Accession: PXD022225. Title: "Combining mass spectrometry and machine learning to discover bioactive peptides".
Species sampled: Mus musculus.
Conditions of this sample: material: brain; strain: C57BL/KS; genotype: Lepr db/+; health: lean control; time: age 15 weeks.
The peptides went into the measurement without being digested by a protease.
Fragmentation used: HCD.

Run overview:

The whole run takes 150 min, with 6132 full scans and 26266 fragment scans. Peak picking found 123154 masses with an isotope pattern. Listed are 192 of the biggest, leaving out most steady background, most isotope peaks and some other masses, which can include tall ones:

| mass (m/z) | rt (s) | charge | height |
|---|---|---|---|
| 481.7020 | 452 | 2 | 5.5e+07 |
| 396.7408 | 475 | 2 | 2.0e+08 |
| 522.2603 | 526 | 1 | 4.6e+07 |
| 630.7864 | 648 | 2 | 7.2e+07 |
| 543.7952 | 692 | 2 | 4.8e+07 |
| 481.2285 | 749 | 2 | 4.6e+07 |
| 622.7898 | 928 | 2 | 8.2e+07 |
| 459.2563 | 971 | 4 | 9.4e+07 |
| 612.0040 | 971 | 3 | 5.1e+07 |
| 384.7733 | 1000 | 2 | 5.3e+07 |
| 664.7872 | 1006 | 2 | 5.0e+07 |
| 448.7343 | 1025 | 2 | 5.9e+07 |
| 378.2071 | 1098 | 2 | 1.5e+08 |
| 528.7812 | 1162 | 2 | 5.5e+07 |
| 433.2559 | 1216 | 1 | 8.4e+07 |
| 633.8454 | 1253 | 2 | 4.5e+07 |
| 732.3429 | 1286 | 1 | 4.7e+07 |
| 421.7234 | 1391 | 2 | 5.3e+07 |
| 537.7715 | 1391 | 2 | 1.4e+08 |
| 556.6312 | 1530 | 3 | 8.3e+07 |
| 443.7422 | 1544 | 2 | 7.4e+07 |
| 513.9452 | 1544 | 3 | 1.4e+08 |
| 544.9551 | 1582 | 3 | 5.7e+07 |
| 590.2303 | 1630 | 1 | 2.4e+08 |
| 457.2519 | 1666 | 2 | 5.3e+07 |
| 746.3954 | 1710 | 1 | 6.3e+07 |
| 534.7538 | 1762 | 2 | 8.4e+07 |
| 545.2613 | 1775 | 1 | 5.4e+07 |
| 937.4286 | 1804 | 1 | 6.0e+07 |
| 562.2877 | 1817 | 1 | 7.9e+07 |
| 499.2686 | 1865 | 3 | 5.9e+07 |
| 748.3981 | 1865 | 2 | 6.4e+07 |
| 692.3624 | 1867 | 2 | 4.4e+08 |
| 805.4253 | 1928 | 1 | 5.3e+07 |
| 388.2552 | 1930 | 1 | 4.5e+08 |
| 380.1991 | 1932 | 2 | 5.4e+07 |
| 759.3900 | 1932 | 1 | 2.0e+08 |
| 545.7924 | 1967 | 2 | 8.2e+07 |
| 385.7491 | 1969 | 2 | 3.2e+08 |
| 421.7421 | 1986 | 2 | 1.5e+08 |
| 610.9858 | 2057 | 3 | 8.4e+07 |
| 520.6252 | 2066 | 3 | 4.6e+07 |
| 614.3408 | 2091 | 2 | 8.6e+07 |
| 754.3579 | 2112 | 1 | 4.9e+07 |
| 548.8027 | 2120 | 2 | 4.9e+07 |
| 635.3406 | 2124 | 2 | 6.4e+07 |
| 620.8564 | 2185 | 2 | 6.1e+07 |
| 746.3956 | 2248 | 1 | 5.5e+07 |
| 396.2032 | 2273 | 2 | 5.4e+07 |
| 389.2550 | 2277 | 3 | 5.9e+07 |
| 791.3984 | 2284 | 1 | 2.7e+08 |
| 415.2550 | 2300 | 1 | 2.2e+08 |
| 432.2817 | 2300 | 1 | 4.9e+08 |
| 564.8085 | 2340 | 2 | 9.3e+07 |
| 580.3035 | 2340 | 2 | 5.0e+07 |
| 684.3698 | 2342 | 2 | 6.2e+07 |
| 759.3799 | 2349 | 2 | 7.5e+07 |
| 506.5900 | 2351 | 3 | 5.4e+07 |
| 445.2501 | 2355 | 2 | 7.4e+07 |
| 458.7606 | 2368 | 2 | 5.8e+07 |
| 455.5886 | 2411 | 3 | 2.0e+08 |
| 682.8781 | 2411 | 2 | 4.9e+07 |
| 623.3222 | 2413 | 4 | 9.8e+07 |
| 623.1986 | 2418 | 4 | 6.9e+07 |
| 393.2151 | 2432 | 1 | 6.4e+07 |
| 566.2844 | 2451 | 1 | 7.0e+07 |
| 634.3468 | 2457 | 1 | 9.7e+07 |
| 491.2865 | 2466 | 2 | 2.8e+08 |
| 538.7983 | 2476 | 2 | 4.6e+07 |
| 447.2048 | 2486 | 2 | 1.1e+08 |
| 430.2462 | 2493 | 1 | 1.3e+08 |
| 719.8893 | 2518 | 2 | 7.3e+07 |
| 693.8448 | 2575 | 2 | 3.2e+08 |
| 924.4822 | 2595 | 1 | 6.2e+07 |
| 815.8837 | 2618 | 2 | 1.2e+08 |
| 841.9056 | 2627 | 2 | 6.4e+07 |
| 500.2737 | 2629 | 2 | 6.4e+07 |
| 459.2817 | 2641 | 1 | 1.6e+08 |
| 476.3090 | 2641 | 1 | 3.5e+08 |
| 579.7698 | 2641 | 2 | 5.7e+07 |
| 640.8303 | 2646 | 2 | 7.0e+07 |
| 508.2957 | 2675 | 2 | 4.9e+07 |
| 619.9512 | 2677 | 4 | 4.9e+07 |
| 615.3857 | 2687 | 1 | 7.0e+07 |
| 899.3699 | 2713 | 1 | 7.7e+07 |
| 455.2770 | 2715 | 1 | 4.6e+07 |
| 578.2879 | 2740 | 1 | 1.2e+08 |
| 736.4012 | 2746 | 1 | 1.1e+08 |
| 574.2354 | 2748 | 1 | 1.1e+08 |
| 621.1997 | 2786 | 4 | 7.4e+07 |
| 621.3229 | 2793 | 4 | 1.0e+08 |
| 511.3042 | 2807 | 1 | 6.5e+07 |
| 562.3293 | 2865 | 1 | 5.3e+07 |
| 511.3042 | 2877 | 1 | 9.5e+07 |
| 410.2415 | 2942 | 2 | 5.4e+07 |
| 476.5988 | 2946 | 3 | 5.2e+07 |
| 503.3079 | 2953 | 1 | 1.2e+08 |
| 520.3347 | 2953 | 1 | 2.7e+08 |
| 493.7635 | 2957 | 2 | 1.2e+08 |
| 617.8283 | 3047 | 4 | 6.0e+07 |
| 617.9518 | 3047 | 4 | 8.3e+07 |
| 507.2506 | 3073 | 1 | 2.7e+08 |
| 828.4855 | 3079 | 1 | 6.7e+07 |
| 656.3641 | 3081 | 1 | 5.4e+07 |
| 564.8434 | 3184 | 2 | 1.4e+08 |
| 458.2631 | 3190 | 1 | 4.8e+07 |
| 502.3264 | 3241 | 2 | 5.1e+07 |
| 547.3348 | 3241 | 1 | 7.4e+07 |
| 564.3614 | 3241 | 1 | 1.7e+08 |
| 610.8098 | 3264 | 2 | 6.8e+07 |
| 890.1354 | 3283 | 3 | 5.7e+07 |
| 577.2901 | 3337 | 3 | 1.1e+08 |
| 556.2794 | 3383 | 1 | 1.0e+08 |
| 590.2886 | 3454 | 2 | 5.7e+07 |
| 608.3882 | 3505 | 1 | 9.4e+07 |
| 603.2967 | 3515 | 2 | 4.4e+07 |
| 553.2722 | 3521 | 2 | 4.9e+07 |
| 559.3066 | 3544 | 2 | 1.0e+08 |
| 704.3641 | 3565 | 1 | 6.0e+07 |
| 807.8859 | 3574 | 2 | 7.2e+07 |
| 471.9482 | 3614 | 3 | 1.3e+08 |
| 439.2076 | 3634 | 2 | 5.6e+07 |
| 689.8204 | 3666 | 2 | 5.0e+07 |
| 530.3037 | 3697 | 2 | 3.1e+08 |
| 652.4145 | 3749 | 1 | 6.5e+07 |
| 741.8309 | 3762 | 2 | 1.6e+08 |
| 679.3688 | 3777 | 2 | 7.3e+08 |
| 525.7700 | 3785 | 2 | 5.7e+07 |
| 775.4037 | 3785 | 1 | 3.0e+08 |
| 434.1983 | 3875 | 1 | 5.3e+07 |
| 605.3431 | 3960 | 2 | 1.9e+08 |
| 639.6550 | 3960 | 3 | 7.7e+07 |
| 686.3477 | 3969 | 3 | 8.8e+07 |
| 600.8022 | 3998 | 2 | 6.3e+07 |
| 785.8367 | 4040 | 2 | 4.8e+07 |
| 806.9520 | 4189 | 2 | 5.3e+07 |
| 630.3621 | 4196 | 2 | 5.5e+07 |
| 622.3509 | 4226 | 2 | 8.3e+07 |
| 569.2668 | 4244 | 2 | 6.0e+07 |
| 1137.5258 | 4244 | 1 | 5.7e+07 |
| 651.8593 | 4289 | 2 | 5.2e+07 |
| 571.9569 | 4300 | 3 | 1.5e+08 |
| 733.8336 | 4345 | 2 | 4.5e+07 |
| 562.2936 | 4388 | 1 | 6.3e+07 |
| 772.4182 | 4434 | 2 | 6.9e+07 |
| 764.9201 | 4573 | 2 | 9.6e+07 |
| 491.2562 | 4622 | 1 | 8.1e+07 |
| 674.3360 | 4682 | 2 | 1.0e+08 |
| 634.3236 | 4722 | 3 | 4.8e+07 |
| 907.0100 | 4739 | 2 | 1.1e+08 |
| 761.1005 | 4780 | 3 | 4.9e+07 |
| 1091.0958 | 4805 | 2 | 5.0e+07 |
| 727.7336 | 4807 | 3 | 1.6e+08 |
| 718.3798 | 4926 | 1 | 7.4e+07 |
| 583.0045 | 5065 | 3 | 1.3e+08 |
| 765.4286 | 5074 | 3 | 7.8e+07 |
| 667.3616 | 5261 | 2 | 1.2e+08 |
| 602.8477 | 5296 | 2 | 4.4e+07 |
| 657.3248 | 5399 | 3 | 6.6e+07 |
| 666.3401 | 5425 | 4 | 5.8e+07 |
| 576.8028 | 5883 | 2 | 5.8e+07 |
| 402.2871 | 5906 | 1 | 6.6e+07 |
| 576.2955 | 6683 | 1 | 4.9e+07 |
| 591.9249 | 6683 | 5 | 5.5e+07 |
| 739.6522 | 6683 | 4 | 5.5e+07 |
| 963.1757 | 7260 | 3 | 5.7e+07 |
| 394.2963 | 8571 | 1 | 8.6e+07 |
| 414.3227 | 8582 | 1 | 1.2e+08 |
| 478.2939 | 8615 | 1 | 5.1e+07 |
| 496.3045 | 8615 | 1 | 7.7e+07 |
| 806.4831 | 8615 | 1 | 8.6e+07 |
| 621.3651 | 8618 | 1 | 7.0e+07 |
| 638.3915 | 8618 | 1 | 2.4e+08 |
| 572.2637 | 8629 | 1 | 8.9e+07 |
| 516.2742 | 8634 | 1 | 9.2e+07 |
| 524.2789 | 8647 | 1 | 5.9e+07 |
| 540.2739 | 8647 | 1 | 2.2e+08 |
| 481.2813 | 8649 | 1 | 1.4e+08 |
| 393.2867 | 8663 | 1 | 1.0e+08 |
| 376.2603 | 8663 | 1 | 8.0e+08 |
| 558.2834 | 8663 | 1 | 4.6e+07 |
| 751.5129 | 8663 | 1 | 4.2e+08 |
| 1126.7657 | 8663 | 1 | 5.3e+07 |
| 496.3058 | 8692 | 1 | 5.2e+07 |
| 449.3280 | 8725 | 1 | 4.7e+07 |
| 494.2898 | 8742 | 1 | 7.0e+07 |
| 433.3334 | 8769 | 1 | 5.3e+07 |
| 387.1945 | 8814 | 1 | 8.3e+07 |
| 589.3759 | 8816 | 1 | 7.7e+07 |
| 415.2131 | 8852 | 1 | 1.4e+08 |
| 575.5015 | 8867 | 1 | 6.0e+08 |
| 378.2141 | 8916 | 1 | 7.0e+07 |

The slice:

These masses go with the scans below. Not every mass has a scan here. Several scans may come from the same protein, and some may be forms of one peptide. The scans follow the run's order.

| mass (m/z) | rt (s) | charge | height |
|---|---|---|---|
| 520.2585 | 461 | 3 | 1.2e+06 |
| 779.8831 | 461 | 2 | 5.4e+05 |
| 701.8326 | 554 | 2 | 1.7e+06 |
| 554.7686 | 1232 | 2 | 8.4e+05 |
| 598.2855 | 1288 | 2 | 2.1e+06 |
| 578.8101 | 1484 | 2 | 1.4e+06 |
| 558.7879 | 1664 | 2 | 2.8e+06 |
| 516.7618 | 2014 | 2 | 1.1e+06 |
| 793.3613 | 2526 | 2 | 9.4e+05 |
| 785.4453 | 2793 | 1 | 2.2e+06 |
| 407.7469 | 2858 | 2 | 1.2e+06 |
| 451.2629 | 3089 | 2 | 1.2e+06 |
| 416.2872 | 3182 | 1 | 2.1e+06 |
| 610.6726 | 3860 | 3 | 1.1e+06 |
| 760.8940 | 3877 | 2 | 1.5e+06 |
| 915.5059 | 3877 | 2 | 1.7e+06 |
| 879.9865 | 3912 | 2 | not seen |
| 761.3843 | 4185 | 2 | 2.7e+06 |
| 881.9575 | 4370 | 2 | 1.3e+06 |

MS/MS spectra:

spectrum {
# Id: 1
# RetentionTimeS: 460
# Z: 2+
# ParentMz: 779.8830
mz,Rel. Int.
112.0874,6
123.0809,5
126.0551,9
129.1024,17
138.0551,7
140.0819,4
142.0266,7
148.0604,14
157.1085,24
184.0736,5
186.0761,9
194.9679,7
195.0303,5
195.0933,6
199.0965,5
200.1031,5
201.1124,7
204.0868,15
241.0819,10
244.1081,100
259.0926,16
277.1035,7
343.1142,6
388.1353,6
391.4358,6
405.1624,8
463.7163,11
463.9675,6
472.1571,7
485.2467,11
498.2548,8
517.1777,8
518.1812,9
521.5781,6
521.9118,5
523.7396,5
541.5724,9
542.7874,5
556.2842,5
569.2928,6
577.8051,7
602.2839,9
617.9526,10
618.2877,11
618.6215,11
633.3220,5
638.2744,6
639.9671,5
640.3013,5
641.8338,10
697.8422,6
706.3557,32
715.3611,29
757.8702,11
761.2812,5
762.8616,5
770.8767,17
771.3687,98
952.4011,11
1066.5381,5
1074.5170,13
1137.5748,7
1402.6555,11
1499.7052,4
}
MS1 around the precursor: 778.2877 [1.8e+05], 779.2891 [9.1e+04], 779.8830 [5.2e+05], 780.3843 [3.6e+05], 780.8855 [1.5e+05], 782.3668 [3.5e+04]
Peptide call: RQAEATRQAAAQEE (prob. 99%)
Interpreted peaks:
148.0604,y1 +E
277.1035,y2 +E
405.1624,y3 +Q
1074.5170,y10
602.2839,y11^2 +E
1402.6555,y13 +QA
485.2467,b4
556.2842,b5 +A
577.8051,b11^2
641.8338,b12^2 +Q
706.3557,b13^2 +E
259.0926,y2-H2O
388.1353,y3-NH3
640.3013,b6-NH3
498.2548,b9-NH3^2
1066.5381,b10-NH3
1137.5748,b11-NH3
569.2928,b11-NH3^2
633.3220,b12-NH3^2
697.8422,b13-NH3^2
770.8767,precursor-H2O^2
771.3687,precursor-NH3^2
200.1031,internal-QA
112.0874,imm R-NH3

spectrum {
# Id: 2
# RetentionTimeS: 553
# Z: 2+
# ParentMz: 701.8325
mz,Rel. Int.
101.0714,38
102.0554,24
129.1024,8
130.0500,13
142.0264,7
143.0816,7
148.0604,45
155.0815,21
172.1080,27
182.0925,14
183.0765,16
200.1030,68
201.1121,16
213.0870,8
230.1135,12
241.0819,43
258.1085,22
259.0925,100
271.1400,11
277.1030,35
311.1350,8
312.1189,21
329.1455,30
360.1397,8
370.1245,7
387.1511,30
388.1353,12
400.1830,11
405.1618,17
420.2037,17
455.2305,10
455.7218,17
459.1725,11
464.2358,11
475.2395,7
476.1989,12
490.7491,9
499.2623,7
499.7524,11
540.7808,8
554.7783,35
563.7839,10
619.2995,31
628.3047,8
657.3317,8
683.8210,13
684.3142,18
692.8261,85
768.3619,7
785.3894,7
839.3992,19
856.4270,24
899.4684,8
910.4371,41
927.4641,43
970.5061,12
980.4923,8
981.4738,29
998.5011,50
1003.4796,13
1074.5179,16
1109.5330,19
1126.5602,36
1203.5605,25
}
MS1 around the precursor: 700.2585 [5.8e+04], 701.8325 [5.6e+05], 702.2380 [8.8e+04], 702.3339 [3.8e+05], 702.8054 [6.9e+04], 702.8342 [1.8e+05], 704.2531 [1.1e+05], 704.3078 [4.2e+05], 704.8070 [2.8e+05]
Against scan 1, the neutral mass is about 156.10 Da lighter. Recurring here: that scan's y1, y2, y3 and y10. Moved by the same mass, divided by the ion's charge: that scan's b4 to 329.1455 (b3 here), b5 to 400.1830 (b4 here), b11^2 to 499.7524 (b10^2 here), b12^2 to 563.7839 (b11^2 here), b13^2 to 628.3047 (b12^2 here).
Peptide call: QAEATRQAAAQEE (prob. 99%)
Interpreted peaks:
148.0604,y1 +E
277.1030,y2 +E
405.1618,y3 +Q
476.1989,y4 +A
1003.4796,y9
1074.5179,y10 +A
1203.5605,y11 +E
200.1030,b2 +QA
329.1455,b3 +E
400.1830,b4 +A
657.3317,b6 +TR
785.3894,b7 +Q
856.4270,b8 +A
927.4641,b9 +A
464.2358,b9^2
998.5011,b10 +A
499.7524,b10^2
1126.5602,b11 +Q
563.7839,b11^2
628.3047,b12^2 +E
130.0500,y1-H2O
259.0925,y2-H2O
387.1511,y3-H2O
388.1353,y3-NH3
459.1725,y4-NH3
182.0925,b2-H2O
183.0765,b2-NH3
311.1350,b3-H2O
312.1189,b3-NH3
768.3619,b7-NH3
839.3992,b8-NH3
420.2037,b8-NH3^2
910.4371,b9-NH3
455.2305,b9-H2O^2
455.7218,b9-NH3^2
980.4923,b10-H2O
981.4738,b10-NH3
490.7491,b10-H2O^2
1109.5330,b11-NH3
554.7783,b11-H2O^2
619.2995,b12-H2O^2
101.0714,a1
172.1080,a2
899.4684,a9
970.5061,a10
692.8261,precursor-H2O^2
143.0816,internal-AA
230.1135,internal-QE-CO
258.1085,internal-QE
271.1400,internal-QAA
102.0554,imm E

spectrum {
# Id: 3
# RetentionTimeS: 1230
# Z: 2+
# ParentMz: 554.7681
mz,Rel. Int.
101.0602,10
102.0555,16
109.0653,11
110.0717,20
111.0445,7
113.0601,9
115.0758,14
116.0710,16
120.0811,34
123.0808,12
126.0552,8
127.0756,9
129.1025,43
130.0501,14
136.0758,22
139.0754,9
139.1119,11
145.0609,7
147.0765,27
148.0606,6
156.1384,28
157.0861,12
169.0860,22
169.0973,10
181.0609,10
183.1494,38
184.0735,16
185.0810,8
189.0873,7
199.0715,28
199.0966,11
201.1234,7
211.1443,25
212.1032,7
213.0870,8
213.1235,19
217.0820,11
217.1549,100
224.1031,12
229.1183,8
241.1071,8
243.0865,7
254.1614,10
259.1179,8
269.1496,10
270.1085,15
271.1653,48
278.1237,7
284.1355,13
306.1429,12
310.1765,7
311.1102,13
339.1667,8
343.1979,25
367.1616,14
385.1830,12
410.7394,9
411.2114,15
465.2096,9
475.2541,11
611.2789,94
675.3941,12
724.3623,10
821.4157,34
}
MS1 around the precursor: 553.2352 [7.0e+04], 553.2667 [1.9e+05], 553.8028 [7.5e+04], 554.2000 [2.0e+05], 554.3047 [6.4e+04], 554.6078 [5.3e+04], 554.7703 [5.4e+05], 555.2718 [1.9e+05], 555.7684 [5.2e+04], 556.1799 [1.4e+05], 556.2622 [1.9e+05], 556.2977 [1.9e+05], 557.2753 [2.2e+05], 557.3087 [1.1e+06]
Peptide call: ESAPLPETHQ (prob. 99%)
Interpreted peaks:
147.0765,y1 +Q
284.1355,y2 +H
385.1830,y3 +T
611.2789,y5 +PE
306.1429,y5^2
821.4157,y7 +PL
411.2114,y7^2
217.0820,b2 +ES
130.0501,y1-NH3
199.0715,b2-H2O
270.1085,b3-H2O
367.1616,b4-H2O
102.0555,a1
189.0873,a2
465.2096,internal-PETH
110.0717,imm H

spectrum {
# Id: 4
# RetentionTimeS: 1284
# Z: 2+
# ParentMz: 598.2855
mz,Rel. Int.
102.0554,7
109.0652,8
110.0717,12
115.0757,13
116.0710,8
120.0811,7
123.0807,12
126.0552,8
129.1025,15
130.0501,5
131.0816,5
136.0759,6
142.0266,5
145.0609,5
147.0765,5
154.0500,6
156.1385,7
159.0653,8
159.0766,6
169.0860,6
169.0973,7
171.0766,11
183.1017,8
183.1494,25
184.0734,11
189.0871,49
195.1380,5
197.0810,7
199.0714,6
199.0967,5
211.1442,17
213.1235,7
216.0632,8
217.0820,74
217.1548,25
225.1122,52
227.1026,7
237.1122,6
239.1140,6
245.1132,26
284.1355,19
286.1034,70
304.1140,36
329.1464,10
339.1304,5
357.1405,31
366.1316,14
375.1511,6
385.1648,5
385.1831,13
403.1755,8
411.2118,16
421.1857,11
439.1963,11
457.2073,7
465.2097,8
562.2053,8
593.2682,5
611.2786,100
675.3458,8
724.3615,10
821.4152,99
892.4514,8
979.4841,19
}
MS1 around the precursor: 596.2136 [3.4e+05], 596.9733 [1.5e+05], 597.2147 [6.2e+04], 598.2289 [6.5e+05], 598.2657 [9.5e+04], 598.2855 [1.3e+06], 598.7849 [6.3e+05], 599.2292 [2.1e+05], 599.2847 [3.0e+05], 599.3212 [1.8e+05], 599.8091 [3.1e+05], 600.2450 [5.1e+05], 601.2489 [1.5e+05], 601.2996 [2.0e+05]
Relative to scan 3, this peptide measures about 87.03 Da heavier. Recurring here: that scan's y1, y2, y3, y5, y7 and y7^2. Moved by the same mass: that scan's b2 to 304.1140 (b3 here).
Peptide call: SESAPLPETHQ (prob. 99%)
Interpreted peaks:
147.0765,y1 +Q
284.1355,y2 +H
385.1831,y3 +T
611.2786,y5 +PE
724.3615,y6 +L
821.4152,y7 +P
411.2118,y7^2
892.4514,y8 +A
979.4841,y9 +S
217.0820,b2 +SE
304.1140,b3 +S
375.1511,b4 +A
130.0501,y1-NH3
593.2682,y5-H2O
199.0714,b2-H2O
286.1034,b3-H2O
357.1405,b4-H2O
189.0871,a2
131.0816,internal-SA-CO
159.0766,internal-SA
169.0973,internal-AP
183.1494,internal-PL-CO
211.1442,internal-PL
227.1026,internal-PE
239.1140,internal-TH
465.2097,internal-PETH
675.3458,internal-PLPETH
102.0554,imm E
110.0717,imm H

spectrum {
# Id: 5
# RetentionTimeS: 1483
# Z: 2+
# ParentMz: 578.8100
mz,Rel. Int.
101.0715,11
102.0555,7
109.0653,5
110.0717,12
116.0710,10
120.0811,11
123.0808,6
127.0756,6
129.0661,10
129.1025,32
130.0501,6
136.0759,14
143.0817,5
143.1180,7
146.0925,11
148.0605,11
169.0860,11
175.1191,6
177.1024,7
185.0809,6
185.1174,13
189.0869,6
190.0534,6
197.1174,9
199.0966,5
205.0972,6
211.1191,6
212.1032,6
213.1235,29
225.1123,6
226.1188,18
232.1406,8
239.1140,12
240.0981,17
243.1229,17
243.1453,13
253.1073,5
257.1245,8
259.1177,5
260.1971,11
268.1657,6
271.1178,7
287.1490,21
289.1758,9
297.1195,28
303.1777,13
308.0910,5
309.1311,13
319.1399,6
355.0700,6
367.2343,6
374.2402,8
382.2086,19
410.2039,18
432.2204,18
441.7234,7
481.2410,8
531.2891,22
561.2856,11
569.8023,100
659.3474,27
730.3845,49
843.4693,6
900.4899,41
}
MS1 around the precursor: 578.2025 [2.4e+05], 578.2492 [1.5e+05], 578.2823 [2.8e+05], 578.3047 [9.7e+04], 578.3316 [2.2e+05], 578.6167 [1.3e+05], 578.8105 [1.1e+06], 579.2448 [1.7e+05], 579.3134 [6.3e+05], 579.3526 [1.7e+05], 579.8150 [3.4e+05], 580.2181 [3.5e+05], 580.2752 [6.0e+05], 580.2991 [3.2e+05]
Peptide call: QQGLAQVEAGR (prob. 99%)
Interpreted peaks:
175.1191,y1 +R
232.1406,y2 +G
303.1777,y3 +A
432.2204,y4 +E
531.2891,y5 +V
659.3474,y6 +Q
730.3845,y7 +A
843.4693,y8 +L
900.4899,y9 +G
257.1245,b2 +QQ
239.1140,b2-H2O
240.0981,b2-NH3
297.1195,b3-NH3
410.2039,b4-NH3
481.2410,b5-NH3
101.0715,a1
569.8023,precursor-H2O^2
129.0661,internal-AG
102.0555,imm E

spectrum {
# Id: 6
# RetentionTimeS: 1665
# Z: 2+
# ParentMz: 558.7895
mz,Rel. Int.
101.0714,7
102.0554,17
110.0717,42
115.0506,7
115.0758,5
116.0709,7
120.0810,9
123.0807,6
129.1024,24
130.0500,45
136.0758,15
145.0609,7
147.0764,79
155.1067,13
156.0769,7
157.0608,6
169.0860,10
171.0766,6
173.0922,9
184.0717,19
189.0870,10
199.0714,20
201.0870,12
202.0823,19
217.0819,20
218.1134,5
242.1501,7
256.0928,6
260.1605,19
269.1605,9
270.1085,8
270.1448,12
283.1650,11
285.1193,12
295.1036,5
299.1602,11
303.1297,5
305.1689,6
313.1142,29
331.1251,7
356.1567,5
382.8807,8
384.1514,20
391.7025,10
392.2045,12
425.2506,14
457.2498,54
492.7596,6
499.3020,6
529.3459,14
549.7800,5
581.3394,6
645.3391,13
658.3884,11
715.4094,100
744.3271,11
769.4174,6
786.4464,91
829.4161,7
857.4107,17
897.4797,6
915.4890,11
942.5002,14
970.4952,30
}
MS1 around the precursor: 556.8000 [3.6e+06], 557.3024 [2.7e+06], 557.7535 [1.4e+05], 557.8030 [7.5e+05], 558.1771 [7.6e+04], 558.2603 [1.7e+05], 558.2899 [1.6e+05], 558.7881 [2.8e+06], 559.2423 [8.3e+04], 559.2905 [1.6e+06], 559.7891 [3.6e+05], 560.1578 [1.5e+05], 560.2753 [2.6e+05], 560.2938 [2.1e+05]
Peptide call: GGSEAGERLLQ (prob. 99%)
Interpreted peaks:
147.0764,y1 +Q
260.1605,y2 +L
529.3459,y4 +RL
658.3884,y5 +E
715.4094,y6 +G
786.4464,y7 +A
915.4890,y8 +E
115.0506,b2 +GG
202.0823,b3 +S
331.1251,b4 +E
744.3271,b8
857.4107,b9 +L
970.4952,b10 +L
130.0500,y1-NH3
242.1501,y2-H2O
769.4174,y7-NH3
897.4797,y8-H2O
492.7596,y9-H2O^2
184.0717,b3-H2O
313.1142,b4-H2O
384.1514,b5-H2O
303.1297,a4
829.4161,a9
942.5002,a10
549.7800,precursor-H2O^2
145.0609,internal-GS
173.0922,internal-EA-CO
189.0870,internal-SE-CO
199.0714,internal-SE-H2O
201.0870,internal-EA
217.0819,internal-SE
101.0714,imm Q
102.0554,imm E

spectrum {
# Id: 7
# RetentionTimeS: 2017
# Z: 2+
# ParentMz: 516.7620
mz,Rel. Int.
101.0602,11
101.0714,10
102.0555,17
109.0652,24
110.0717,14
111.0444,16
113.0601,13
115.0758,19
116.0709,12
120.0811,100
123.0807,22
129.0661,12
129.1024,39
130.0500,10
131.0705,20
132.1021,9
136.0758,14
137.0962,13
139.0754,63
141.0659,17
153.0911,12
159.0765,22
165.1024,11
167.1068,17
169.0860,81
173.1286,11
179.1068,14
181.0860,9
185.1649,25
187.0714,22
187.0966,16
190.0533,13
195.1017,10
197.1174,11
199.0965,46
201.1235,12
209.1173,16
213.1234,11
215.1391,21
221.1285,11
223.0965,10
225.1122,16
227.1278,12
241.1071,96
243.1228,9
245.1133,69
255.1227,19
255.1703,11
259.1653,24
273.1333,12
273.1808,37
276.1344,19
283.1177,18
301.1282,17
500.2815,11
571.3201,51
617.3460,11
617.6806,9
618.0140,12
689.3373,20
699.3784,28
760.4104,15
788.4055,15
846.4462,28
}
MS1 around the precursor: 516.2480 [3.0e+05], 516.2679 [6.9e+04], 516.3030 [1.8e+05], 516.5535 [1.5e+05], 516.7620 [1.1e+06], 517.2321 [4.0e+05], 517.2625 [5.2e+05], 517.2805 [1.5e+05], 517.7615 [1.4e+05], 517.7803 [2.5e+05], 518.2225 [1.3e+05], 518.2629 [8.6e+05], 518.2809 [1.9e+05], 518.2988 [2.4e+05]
Peptide call: GEFQARVPE (prob. 99%)
Interpreted peaks:
245.1133,y2 +PE
500.2815,y4 +RV
571.3201,y5 +A
699.3784,y6 +Q
846.4462,y7 +F
187.0714,b2 +GE
689.3373,b6
788.4055,b7 +V
130.0500,y1-H2O
159.0765,a2
760.4104,a7
101.0714,imm Q
102.0555,imm E
120.0811,imm F

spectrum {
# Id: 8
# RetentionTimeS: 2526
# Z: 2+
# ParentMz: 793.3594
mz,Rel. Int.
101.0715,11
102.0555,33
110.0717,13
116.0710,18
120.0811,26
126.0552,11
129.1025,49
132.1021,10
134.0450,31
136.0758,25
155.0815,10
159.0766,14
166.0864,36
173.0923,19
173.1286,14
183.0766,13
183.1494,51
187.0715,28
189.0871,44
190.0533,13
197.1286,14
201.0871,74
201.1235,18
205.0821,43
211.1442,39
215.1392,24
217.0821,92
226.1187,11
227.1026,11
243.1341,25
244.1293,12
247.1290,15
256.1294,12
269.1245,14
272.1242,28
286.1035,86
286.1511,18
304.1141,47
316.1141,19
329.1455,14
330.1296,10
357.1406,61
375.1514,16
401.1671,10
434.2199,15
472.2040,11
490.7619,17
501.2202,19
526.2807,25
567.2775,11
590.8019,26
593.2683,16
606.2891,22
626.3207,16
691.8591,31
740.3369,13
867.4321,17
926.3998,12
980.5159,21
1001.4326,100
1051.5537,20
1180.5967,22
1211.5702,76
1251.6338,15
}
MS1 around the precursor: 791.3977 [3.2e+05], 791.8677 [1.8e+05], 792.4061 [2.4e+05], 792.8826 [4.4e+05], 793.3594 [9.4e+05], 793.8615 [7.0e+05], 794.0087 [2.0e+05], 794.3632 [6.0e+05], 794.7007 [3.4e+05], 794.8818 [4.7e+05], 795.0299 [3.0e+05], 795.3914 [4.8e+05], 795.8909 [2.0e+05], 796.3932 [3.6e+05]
Compared with scan 4, this peptide measures about 390.15 Da heavier. The peaks in common include that scan's b2, b3 and b4. Shifted by that mass, divided by the ion's charge: scan 4's y5 to 1001.4326 (y9 here), y7 to 1211.5702 (y11 here), y7^2 to 606.2891 (y11^2 here).
Peptide call: SESAPLPETHQFGEG (prob. 90%)
Interpreted peaks:
205.0821,y2 +EG
1001.4326,y9
501.2202,y9^2
1211.5702,y11 +PL
606.2891,y11^2
217.0821,b2 +SE
304.1141,b3 +S
375.1514,b4 +A
472.2040,b5 +P
187.0715,y2-H2O
286.1035,b3-H2O
357.1406,b4-H2O
567.2775,b6-H2O
189.0871,a2
159.0766,internal-SA
183.1494,internal-PL-CO
211.1442,internal-PL
227.1026,internal-PE
256.1294,internal-SAP
593.2683,internal-PETHQ
740.3369,internal-PETHQF
101.0715,imm Q
102.0555,imm E
110.0717,imm H
120.0811,imm F
Probable second peptide in the scan: ERPLNEQIAEAEAD (2+, m/z 792.88): y1 134.0450, b2 286.1511, b7 867.4321, b8 980.5159, b9 1051.5537, b10 1180.5967, b11 1251.6338

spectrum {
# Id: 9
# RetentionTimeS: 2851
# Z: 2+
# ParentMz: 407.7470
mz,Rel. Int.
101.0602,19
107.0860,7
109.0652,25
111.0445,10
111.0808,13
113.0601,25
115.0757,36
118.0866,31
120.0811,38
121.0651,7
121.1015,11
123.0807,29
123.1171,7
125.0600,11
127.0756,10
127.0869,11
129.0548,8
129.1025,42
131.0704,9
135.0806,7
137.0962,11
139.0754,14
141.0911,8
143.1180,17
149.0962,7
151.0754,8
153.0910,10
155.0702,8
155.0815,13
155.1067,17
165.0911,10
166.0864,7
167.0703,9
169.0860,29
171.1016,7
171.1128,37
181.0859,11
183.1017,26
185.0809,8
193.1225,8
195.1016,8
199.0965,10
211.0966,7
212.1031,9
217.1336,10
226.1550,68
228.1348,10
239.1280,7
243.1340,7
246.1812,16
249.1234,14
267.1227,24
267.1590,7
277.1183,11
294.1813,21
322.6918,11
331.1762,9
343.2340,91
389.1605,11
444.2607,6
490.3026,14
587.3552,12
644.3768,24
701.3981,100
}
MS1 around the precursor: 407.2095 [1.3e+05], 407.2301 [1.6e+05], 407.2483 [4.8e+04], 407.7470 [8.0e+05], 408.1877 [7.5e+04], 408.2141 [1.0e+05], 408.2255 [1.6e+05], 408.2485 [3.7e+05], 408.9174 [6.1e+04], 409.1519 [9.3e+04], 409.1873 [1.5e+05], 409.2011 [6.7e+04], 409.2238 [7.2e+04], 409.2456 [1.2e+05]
Peptide call: LGGPFPKV (prob. 99%)
Interpreted peaks:
118.0866,y1 +V
246.1812,y2 +K
343.2340,y3 +P
490.3026,y4 +F
587.3552,y5 +P
294.1813,y5^2
644.3768,y6 +G
322.6918,y6^2
701.3981,y7 +G
171.1128,b2 +LG
228.1348,b3 +G
143.1180,a2
212.1031,internal-GGP
120.0811,imm F

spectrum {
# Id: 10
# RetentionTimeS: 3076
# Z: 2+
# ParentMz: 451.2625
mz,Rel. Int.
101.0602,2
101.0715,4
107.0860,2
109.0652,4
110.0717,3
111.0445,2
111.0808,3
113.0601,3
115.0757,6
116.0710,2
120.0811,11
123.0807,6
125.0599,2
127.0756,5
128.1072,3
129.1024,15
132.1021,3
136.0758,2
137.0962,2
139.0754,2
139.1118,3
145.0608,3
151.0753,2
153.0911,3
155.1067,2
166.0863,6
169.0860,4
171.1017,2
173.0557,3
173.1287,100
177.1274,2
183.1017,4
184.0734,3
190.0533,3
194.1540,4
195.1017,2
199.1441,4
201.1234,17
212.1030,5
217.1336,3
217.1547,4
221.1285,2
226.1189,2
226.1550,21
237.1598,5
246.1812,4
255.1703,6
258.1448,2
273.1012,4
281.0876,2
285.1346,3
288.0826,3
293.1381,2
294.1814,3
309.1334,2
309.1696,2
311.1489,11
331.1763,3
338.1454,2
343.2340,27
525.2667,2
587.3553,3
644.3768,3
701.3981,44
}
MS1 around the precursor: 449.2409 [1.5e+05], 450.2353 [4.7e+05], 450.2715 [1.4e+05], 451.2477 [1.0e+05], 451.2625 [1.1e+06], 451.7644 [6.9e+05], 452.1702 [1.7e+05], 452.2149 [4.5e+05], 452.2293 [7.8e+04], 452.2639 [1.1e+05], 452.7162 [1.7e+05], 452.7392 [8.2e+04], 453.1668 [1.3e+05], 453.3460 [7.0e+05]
Relative to scan 9, this peptide measures about 87.03 Da heavier. The peaks in common include scan 9's y2, y3, y5, y5^2, y6 and y7. Shifted by that mass: scan 9's b2 to 258.1448 (b3 here).
Peptide call: SLGGPFPKV (prob. 99%)
Interpreted peaks:
246.1812,y2 +KV
343.2340,y3 +P
587.3553,y5 +PF
294.1814,y5^2
644.3768,y6 +G
701.3981,y7 +G
201.1234,b2 +SL
258.1448,b3 +G
173.1287,a2
212.1030,internal-GGP
226.1550,internal-PK
120.0811,imm F

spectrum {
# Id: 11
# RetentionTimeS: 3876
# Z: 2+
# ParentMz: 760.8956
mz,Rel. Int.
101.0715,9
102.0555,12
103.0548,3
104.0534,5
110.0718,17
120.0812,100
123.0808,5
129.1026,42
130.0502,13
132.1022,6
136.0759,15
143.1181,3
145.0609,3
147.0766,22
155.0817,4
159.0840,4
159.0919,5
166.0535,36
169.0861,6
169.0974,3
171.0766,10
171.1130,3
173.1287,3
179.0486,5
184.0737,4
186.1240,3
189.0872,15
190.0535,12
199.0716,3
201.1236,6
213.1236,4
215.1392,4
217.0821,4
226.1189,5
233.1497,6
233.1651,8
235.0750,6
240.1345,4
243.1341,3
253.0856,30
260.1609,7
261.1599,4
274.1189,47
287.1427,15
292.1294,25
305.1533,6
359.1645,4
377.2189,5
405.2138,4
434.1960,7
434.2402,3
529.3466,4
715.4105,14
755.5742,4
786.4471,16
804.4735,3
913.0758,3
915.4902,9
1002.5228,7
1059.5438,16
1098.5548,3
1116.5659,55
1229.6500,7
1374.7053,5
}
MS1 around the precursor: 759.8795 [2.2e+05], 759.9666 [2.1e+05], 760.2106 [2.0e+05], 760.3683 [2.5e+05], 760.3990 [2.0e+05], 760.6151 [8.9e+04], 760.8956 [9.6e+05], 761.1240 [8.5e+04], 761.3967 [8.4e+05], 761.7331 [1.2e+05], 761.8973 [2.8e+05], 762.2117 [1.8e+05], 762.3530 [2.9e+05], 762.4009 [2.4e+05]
Against scan 6, the neutral mass is about 404.21 Da heavier. Recurring here: scan 6's y1, y2, y4, y6, y7 and y8. Shifted by that mass: that scan's b10 to 1374.7053 (b14 here).
Peptide call: GSFLGGSEAGERLLQ (prob. 99%)
Interpreted peaks:
147.0766,y1 +Q
260.1609,y2 +L
529.3466,y4 +RL
715.4105,y6 +GE
786.4471,y7 +A
915.4902,y8 +E
1002.5228,y9 +S
1059.5438,y10 +G
1116.5659,y11 +G
1229.6500,y12 +L
145.0609,b2 +GS
292.1294,b3 +F
405.2138,b4 +L
1374.7053,b14
130.0502,y1-NH3
243.1341,y2-NH3
1098.5548,y11-H2O
274.1189,b3-H2O
377.2189,a4
143.1181,internal-LG-CO
171.1130,internal-LG
189.0872,internal-SE-CO
199.0716,internal-SE-H2O
217.0821,internal-SE
233.1651,internal-FL-CO
261.1599,internal-FL
101.0715,imm Q
102.0555,imm E
120.0812,imm F

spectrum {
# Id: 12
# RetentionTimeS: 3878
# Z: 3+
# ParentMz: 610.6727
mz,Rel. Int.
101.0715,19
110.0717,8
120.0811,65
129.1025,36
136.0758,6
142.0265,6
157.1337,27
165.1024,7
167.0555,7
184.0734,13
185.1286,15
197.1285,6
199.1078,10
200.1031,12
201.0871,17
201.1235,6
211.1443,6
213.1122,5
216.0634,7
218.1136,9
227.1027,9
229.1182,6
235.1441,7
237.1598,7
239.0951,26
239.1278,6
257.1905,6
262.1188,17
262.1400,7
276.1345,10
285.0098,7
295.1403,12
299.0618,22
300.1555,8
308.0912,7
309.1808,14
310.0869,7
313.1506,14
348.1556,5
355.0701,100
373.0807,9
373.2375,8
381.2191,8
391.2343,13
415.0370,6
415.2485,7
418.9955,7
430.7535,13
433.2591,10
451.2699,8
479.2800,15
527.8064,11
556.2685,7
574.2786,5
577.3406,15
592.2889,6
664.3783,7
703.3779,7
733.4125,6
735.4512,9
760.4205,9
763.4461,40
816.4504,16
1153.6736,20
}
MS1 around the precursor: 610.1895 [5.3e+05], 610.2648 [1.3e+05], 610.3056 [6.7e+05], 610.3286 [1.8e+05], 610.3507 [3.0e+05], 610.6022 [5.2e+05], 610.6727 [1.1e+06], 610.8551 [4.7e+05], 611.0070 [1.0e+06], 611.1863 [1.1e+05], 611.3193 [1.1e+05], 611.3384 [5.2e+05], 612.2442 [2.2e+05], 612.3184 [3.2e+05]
Peptide call: VPERAPLPPPVPSQFQA (prob. 99%)
Interpreted peaks:
218.1136,y2 +QA
197.1285,b2 +VP
763.4461,b7
430.7535,b8^2 +P
479.2800,b9^2 +P
527.8064,b10^2 +P
1153.6736,b11 +V
577.3406,b11^2
733.4125,b14^2 +PSQ
200.1031,y2-H2O
201.0871,y2-NH3
348.1556,y3-NH3
735.4512,a7
295.1403,internal-PSQ-H2O
313.1506,internal-PSQ
391.2343,internal-PPPV
664.3783,internal-PERAPL
101.0715,imm Q
120.0811,imm F

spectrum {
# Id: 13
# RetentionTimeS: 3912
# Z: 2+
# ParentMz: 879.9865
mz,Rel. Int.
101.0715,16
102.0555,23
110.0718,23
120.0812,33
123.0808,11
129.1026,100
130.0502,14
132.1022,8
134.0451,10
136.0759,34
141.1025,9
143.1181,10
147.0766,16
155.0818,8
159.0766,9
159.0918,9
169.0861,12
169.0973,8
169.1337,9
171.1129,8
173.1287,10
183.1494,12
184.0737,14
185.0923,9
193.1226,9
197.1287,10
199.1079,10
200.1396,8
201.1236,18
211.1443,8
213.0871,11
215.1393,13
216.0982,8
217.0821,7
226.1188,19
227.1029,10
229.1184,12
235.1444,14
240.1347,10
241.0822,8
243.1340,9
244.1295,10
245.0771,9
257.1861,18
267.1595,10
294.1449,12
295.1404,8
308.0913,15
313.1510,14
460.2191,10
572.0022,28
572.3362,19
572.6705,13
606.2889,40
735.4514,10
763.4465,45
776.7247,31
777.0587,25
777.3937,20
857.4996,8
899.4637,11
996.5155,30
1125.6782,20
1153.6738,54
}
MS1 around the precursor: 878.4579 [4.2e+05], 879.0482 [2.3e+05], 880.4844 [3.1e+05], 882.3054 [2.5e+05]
Relative to scan 12, this peptide measures about 71.04 Da lighter. The peaks in common include scan 12's b2, b7 and b11. Shifted by that mass: scan 12's y2 to 147.0766 (y1 here).
Peptide call: VPERAPLPPPVPSQFQ (prob. 90%)
Interpreted peaks:
147.0766,y1 +Q
294.1449,y2 +F
606.2889,y5 +PSQ
899.4637,y8 +PPV
996.5155,y9 +P
197.1287,b2 +VP
763.4465,b7
1153.6738,b11
130.0502,y1-NH3
169.1337,a2
735.4514,a7
1125.6782,a11
295.1404,internal-PSQ-H2O
313.1510,internal-PSQ
460.2191,internal-PSQF
101.0715,imm Q
102.0555,imm E
120.0812,imm F

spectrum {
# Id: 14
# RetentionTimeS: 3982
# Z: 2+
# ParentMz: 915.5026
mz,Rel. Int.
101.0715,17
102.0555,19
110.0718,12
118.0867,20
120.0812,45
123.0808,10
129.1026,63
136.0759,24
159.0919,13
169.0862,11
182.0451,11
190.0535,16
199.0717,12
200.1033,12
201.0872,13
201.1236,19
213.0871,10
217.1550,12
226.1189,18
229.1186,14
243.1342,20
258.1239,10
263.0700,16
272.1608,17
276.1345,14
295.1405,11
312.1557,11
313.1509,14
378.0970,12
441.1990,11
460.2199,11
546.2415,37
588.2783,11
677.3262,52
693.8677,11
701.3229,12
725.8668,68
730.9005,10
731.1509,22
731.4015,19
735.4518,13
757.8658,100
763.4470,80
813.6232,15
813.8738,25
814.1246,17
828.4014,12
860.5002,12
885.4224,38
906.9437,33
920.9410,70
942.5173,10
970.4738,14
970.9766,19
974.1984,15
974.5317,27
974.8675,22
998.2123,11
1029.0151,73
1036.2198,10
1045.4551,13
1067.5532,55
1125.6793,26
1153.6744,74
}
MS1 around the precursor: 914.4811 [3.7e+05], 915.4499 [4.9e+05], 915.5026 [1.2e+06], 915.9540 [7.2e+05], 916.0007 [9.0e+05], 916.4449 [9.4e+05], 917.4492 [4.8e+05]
Relative to scan 13, the neutral mass is about 71.03 Da heavier. Shared peaks include that scan's b7 and b11. Shifted by that mass: scan 13's y5 to 677.3262 (y6 here), y9 to 1067.5532 (y10 here).
Peptide call: VPERAPLPPPVPSQFQA (prob. 60%)
Interpreted peaks:
677.3262,y6
1067.5532,y10
763.4470,b7
860.5002,b8 +P
1153.6744,b11 +PPV
200.1033,y2-H2O
201.0872,y2-NH3
735.4518,a7
1125.6793,a11
295.1405,internal-PSQ-H2O
313.1509,internal-PSQ
460.2199,internal-PSQF
588.2783,internal-PSQFQ
101.0715,imm Q
102.0555,imm E
120.0812,imm F

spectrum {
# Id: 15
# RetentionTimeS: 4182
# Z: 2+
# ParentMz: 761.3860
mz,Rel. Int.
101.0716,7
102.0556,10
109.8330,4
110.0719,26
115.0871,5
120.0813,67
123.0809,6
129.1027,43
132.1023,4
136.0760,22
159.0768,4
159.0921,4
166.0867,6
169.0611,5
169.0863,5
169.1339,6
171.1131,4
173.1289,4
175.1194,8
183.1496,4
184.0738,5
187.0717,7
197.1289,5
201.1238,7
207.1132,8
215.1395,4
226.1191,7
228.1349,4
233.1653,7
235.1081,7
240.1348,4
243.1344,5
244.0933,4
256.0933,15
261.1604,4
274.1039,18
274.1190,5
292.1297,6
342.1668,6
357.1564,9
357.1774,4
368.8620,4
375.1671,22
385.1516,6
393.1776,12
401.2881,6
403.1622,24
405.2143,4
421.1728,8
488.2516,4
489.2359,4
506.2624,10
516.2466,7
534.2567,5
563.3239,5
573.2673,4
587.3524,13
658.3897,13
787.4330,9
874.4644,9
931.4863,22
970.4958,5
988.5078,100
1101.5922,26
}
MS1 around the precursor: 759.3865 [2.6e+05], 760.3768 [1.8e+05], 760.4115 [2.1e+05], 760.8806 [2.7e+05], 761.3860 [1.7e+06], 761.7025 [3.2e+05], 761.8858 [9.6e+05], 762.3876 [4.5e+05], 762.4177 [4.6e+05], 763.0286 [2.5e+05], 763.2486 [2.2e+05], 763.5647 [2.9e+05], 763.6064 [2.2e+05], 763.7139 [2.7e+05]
Peptide call: EGSFLGGSEAGERLL (prob. 99%)
Interpreted peaks:
132.1023,y1 +L
401.2881,y3 +RL
587.3524,y5 +GE
658.3897,y6 +A
787.4330,y7 +E
874.4644,y8 +S
931.4863,y9 +G
988.5078,y10 +G
1101.5922,y11 +L
187.0717,b2 +EG
274.1039,b3 +S
421.1728,b4 +F
534.2567,b5 +L
970.4958,y10-H2O
169.0611,b2-H2O
256.0933,b3-H2O
403.1622,b4-H2O
516.2466,b5-H2O
573.2673,b6-H2O
102.0556,a1
159.0768,a2
393.1776,a4
506.2624,a5
171.1131,internal-LG
207.1132,internal-SF-CO
228.1349,internal-LGG
233.1653,internal-FL-CO
235.1081,internal-SF
261.1604,internal-FL
274.1190,internal-GSF-H2O
292.1297,internal-GSF
405.2143,internal-GSFL
120.0813,imm F

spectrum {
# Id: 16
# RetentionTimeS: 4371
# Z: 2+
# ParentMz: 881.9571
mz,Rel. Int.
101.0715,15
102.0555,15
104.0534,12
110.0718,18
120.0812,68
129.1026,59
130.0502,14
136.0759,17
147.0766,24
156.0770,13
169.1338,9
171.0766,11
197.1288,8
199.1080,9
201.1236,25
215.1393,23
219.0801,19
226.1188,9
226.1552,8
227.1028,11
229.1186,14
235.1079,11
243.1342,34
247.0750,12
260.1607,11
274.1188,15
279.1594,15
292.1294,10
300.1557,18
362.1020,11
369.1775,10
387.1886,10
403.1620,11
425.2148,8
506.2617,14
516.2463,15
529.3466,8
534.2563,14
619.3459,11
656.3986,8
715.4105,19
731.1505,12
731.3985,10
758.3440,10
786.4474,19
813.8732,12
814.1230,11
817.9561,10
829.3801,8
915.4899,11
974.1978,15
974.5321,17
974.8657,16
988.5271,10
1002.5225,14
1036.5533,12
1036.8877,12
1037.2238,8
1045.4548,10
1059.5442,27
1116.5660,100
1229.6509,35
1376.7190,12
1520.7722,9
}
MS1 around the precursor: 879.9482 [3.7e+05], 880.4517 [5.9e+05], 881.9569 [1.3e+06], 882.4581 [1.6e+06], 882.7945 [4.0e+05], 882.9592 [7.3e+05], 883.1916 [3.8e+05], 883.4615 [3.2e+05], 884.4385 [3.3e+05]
Against scan 11, the neutral mass is about 242.12 Da heavier. The peaks in common include that scan's y4, y6, y7, y8, y9, y10, y11 and y12. Moved by the same mass: that scan's b2 to 387.1886 (b4 here), b3 to 534.2563 (b5 here).
Peptide call: LEGSFLGGSEAGERLLQ (prob. 99%)
Interpreted peaks:
147.0766,y1 +Q
260.1607,y2 +L
529.3466,y4 +RL
715.4105,y6 +GE
786.4474,y7 +A
915.4899,y8 +E
1002.5225,y9 +S
1059.5442,y10 +G
1116.5660,y11 +G
1229.6509,y12 +L
1376.7190,y13 +F
1520.7722,y15 +GS
243.1342,b2 +LE
300.1557,b3 +G
387.1886,b4 +S
534.2563,b5 +F
130.0502,y1-NH3
369.1775,b4-H2O
516.2463,b5-H2O
215.1393,a2
506.2617,a5
235.1079,internal-SF
274.1188,internal-GSF-H2O
292.1294,internal-GSF
101.0715,imm Q
102.0555,imm E
120.0812,imm F

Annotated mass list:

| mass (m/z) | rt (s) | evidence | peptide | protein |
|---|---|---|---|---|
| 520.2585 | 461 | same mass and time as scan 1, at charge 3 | RQAEATRQAAAQEE | Vgf |
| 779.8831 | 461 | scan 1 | RQAEATRQAAAQEE | Vgf |
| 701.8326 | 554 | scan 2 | QAEATRQAAAQEE | Vgf |
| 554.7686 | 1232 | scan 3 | ESAPLPETHQ | Vgf |
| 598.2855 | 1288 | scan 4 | SESAPLPETHQ | Vgf |
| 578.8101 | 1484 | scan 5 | QQGLAQVEAGR | Vgf |
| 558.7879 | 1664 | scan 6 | GGSEAGERLLQ | Vgf |
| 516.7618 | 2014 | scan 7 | GEFQARVPE | Vgf |
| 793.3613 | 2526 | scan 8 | SESAPLPETHQFGEG | Vgf |
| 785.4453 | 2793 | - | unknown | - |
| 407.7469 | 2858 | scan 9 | LGGPFPKV | Vgf |
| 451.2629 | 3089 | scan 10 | SLGGPFPKV | Vgf |
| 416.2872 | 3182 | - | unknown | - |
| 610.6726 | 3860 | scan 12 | VPERAPLPPPVPSQFQA | Vgf |
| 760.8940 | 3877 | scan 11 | GSFLGGSEAGERLLQ | Vgf |
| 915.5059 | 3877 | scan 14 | VPERAPLPPPVPSQFQA (uncertain) | Vgf, if the peptide is right |
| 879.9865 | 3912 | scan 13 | VPERAPLPPPVPSQFQ | Vgf |
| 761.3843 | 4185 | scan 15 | EGSFLGGSEAGERLL | Vgf |
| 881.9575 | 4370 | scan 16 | LEGSFLGGSEAGERLLQ | Vgf |

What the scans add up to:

- Scans 1, 2, 3, 4, 5, 6, 7, 8, 9, 10, 11, 12, 13, 15 and 16: 15 peptides of Neurosecretory protein VGF (Vgf, Q0VGU4). These scans cover residues 214-236, 239-253, 274-282 and 285-325 of its 617 residues. Scan 14 may belong here too.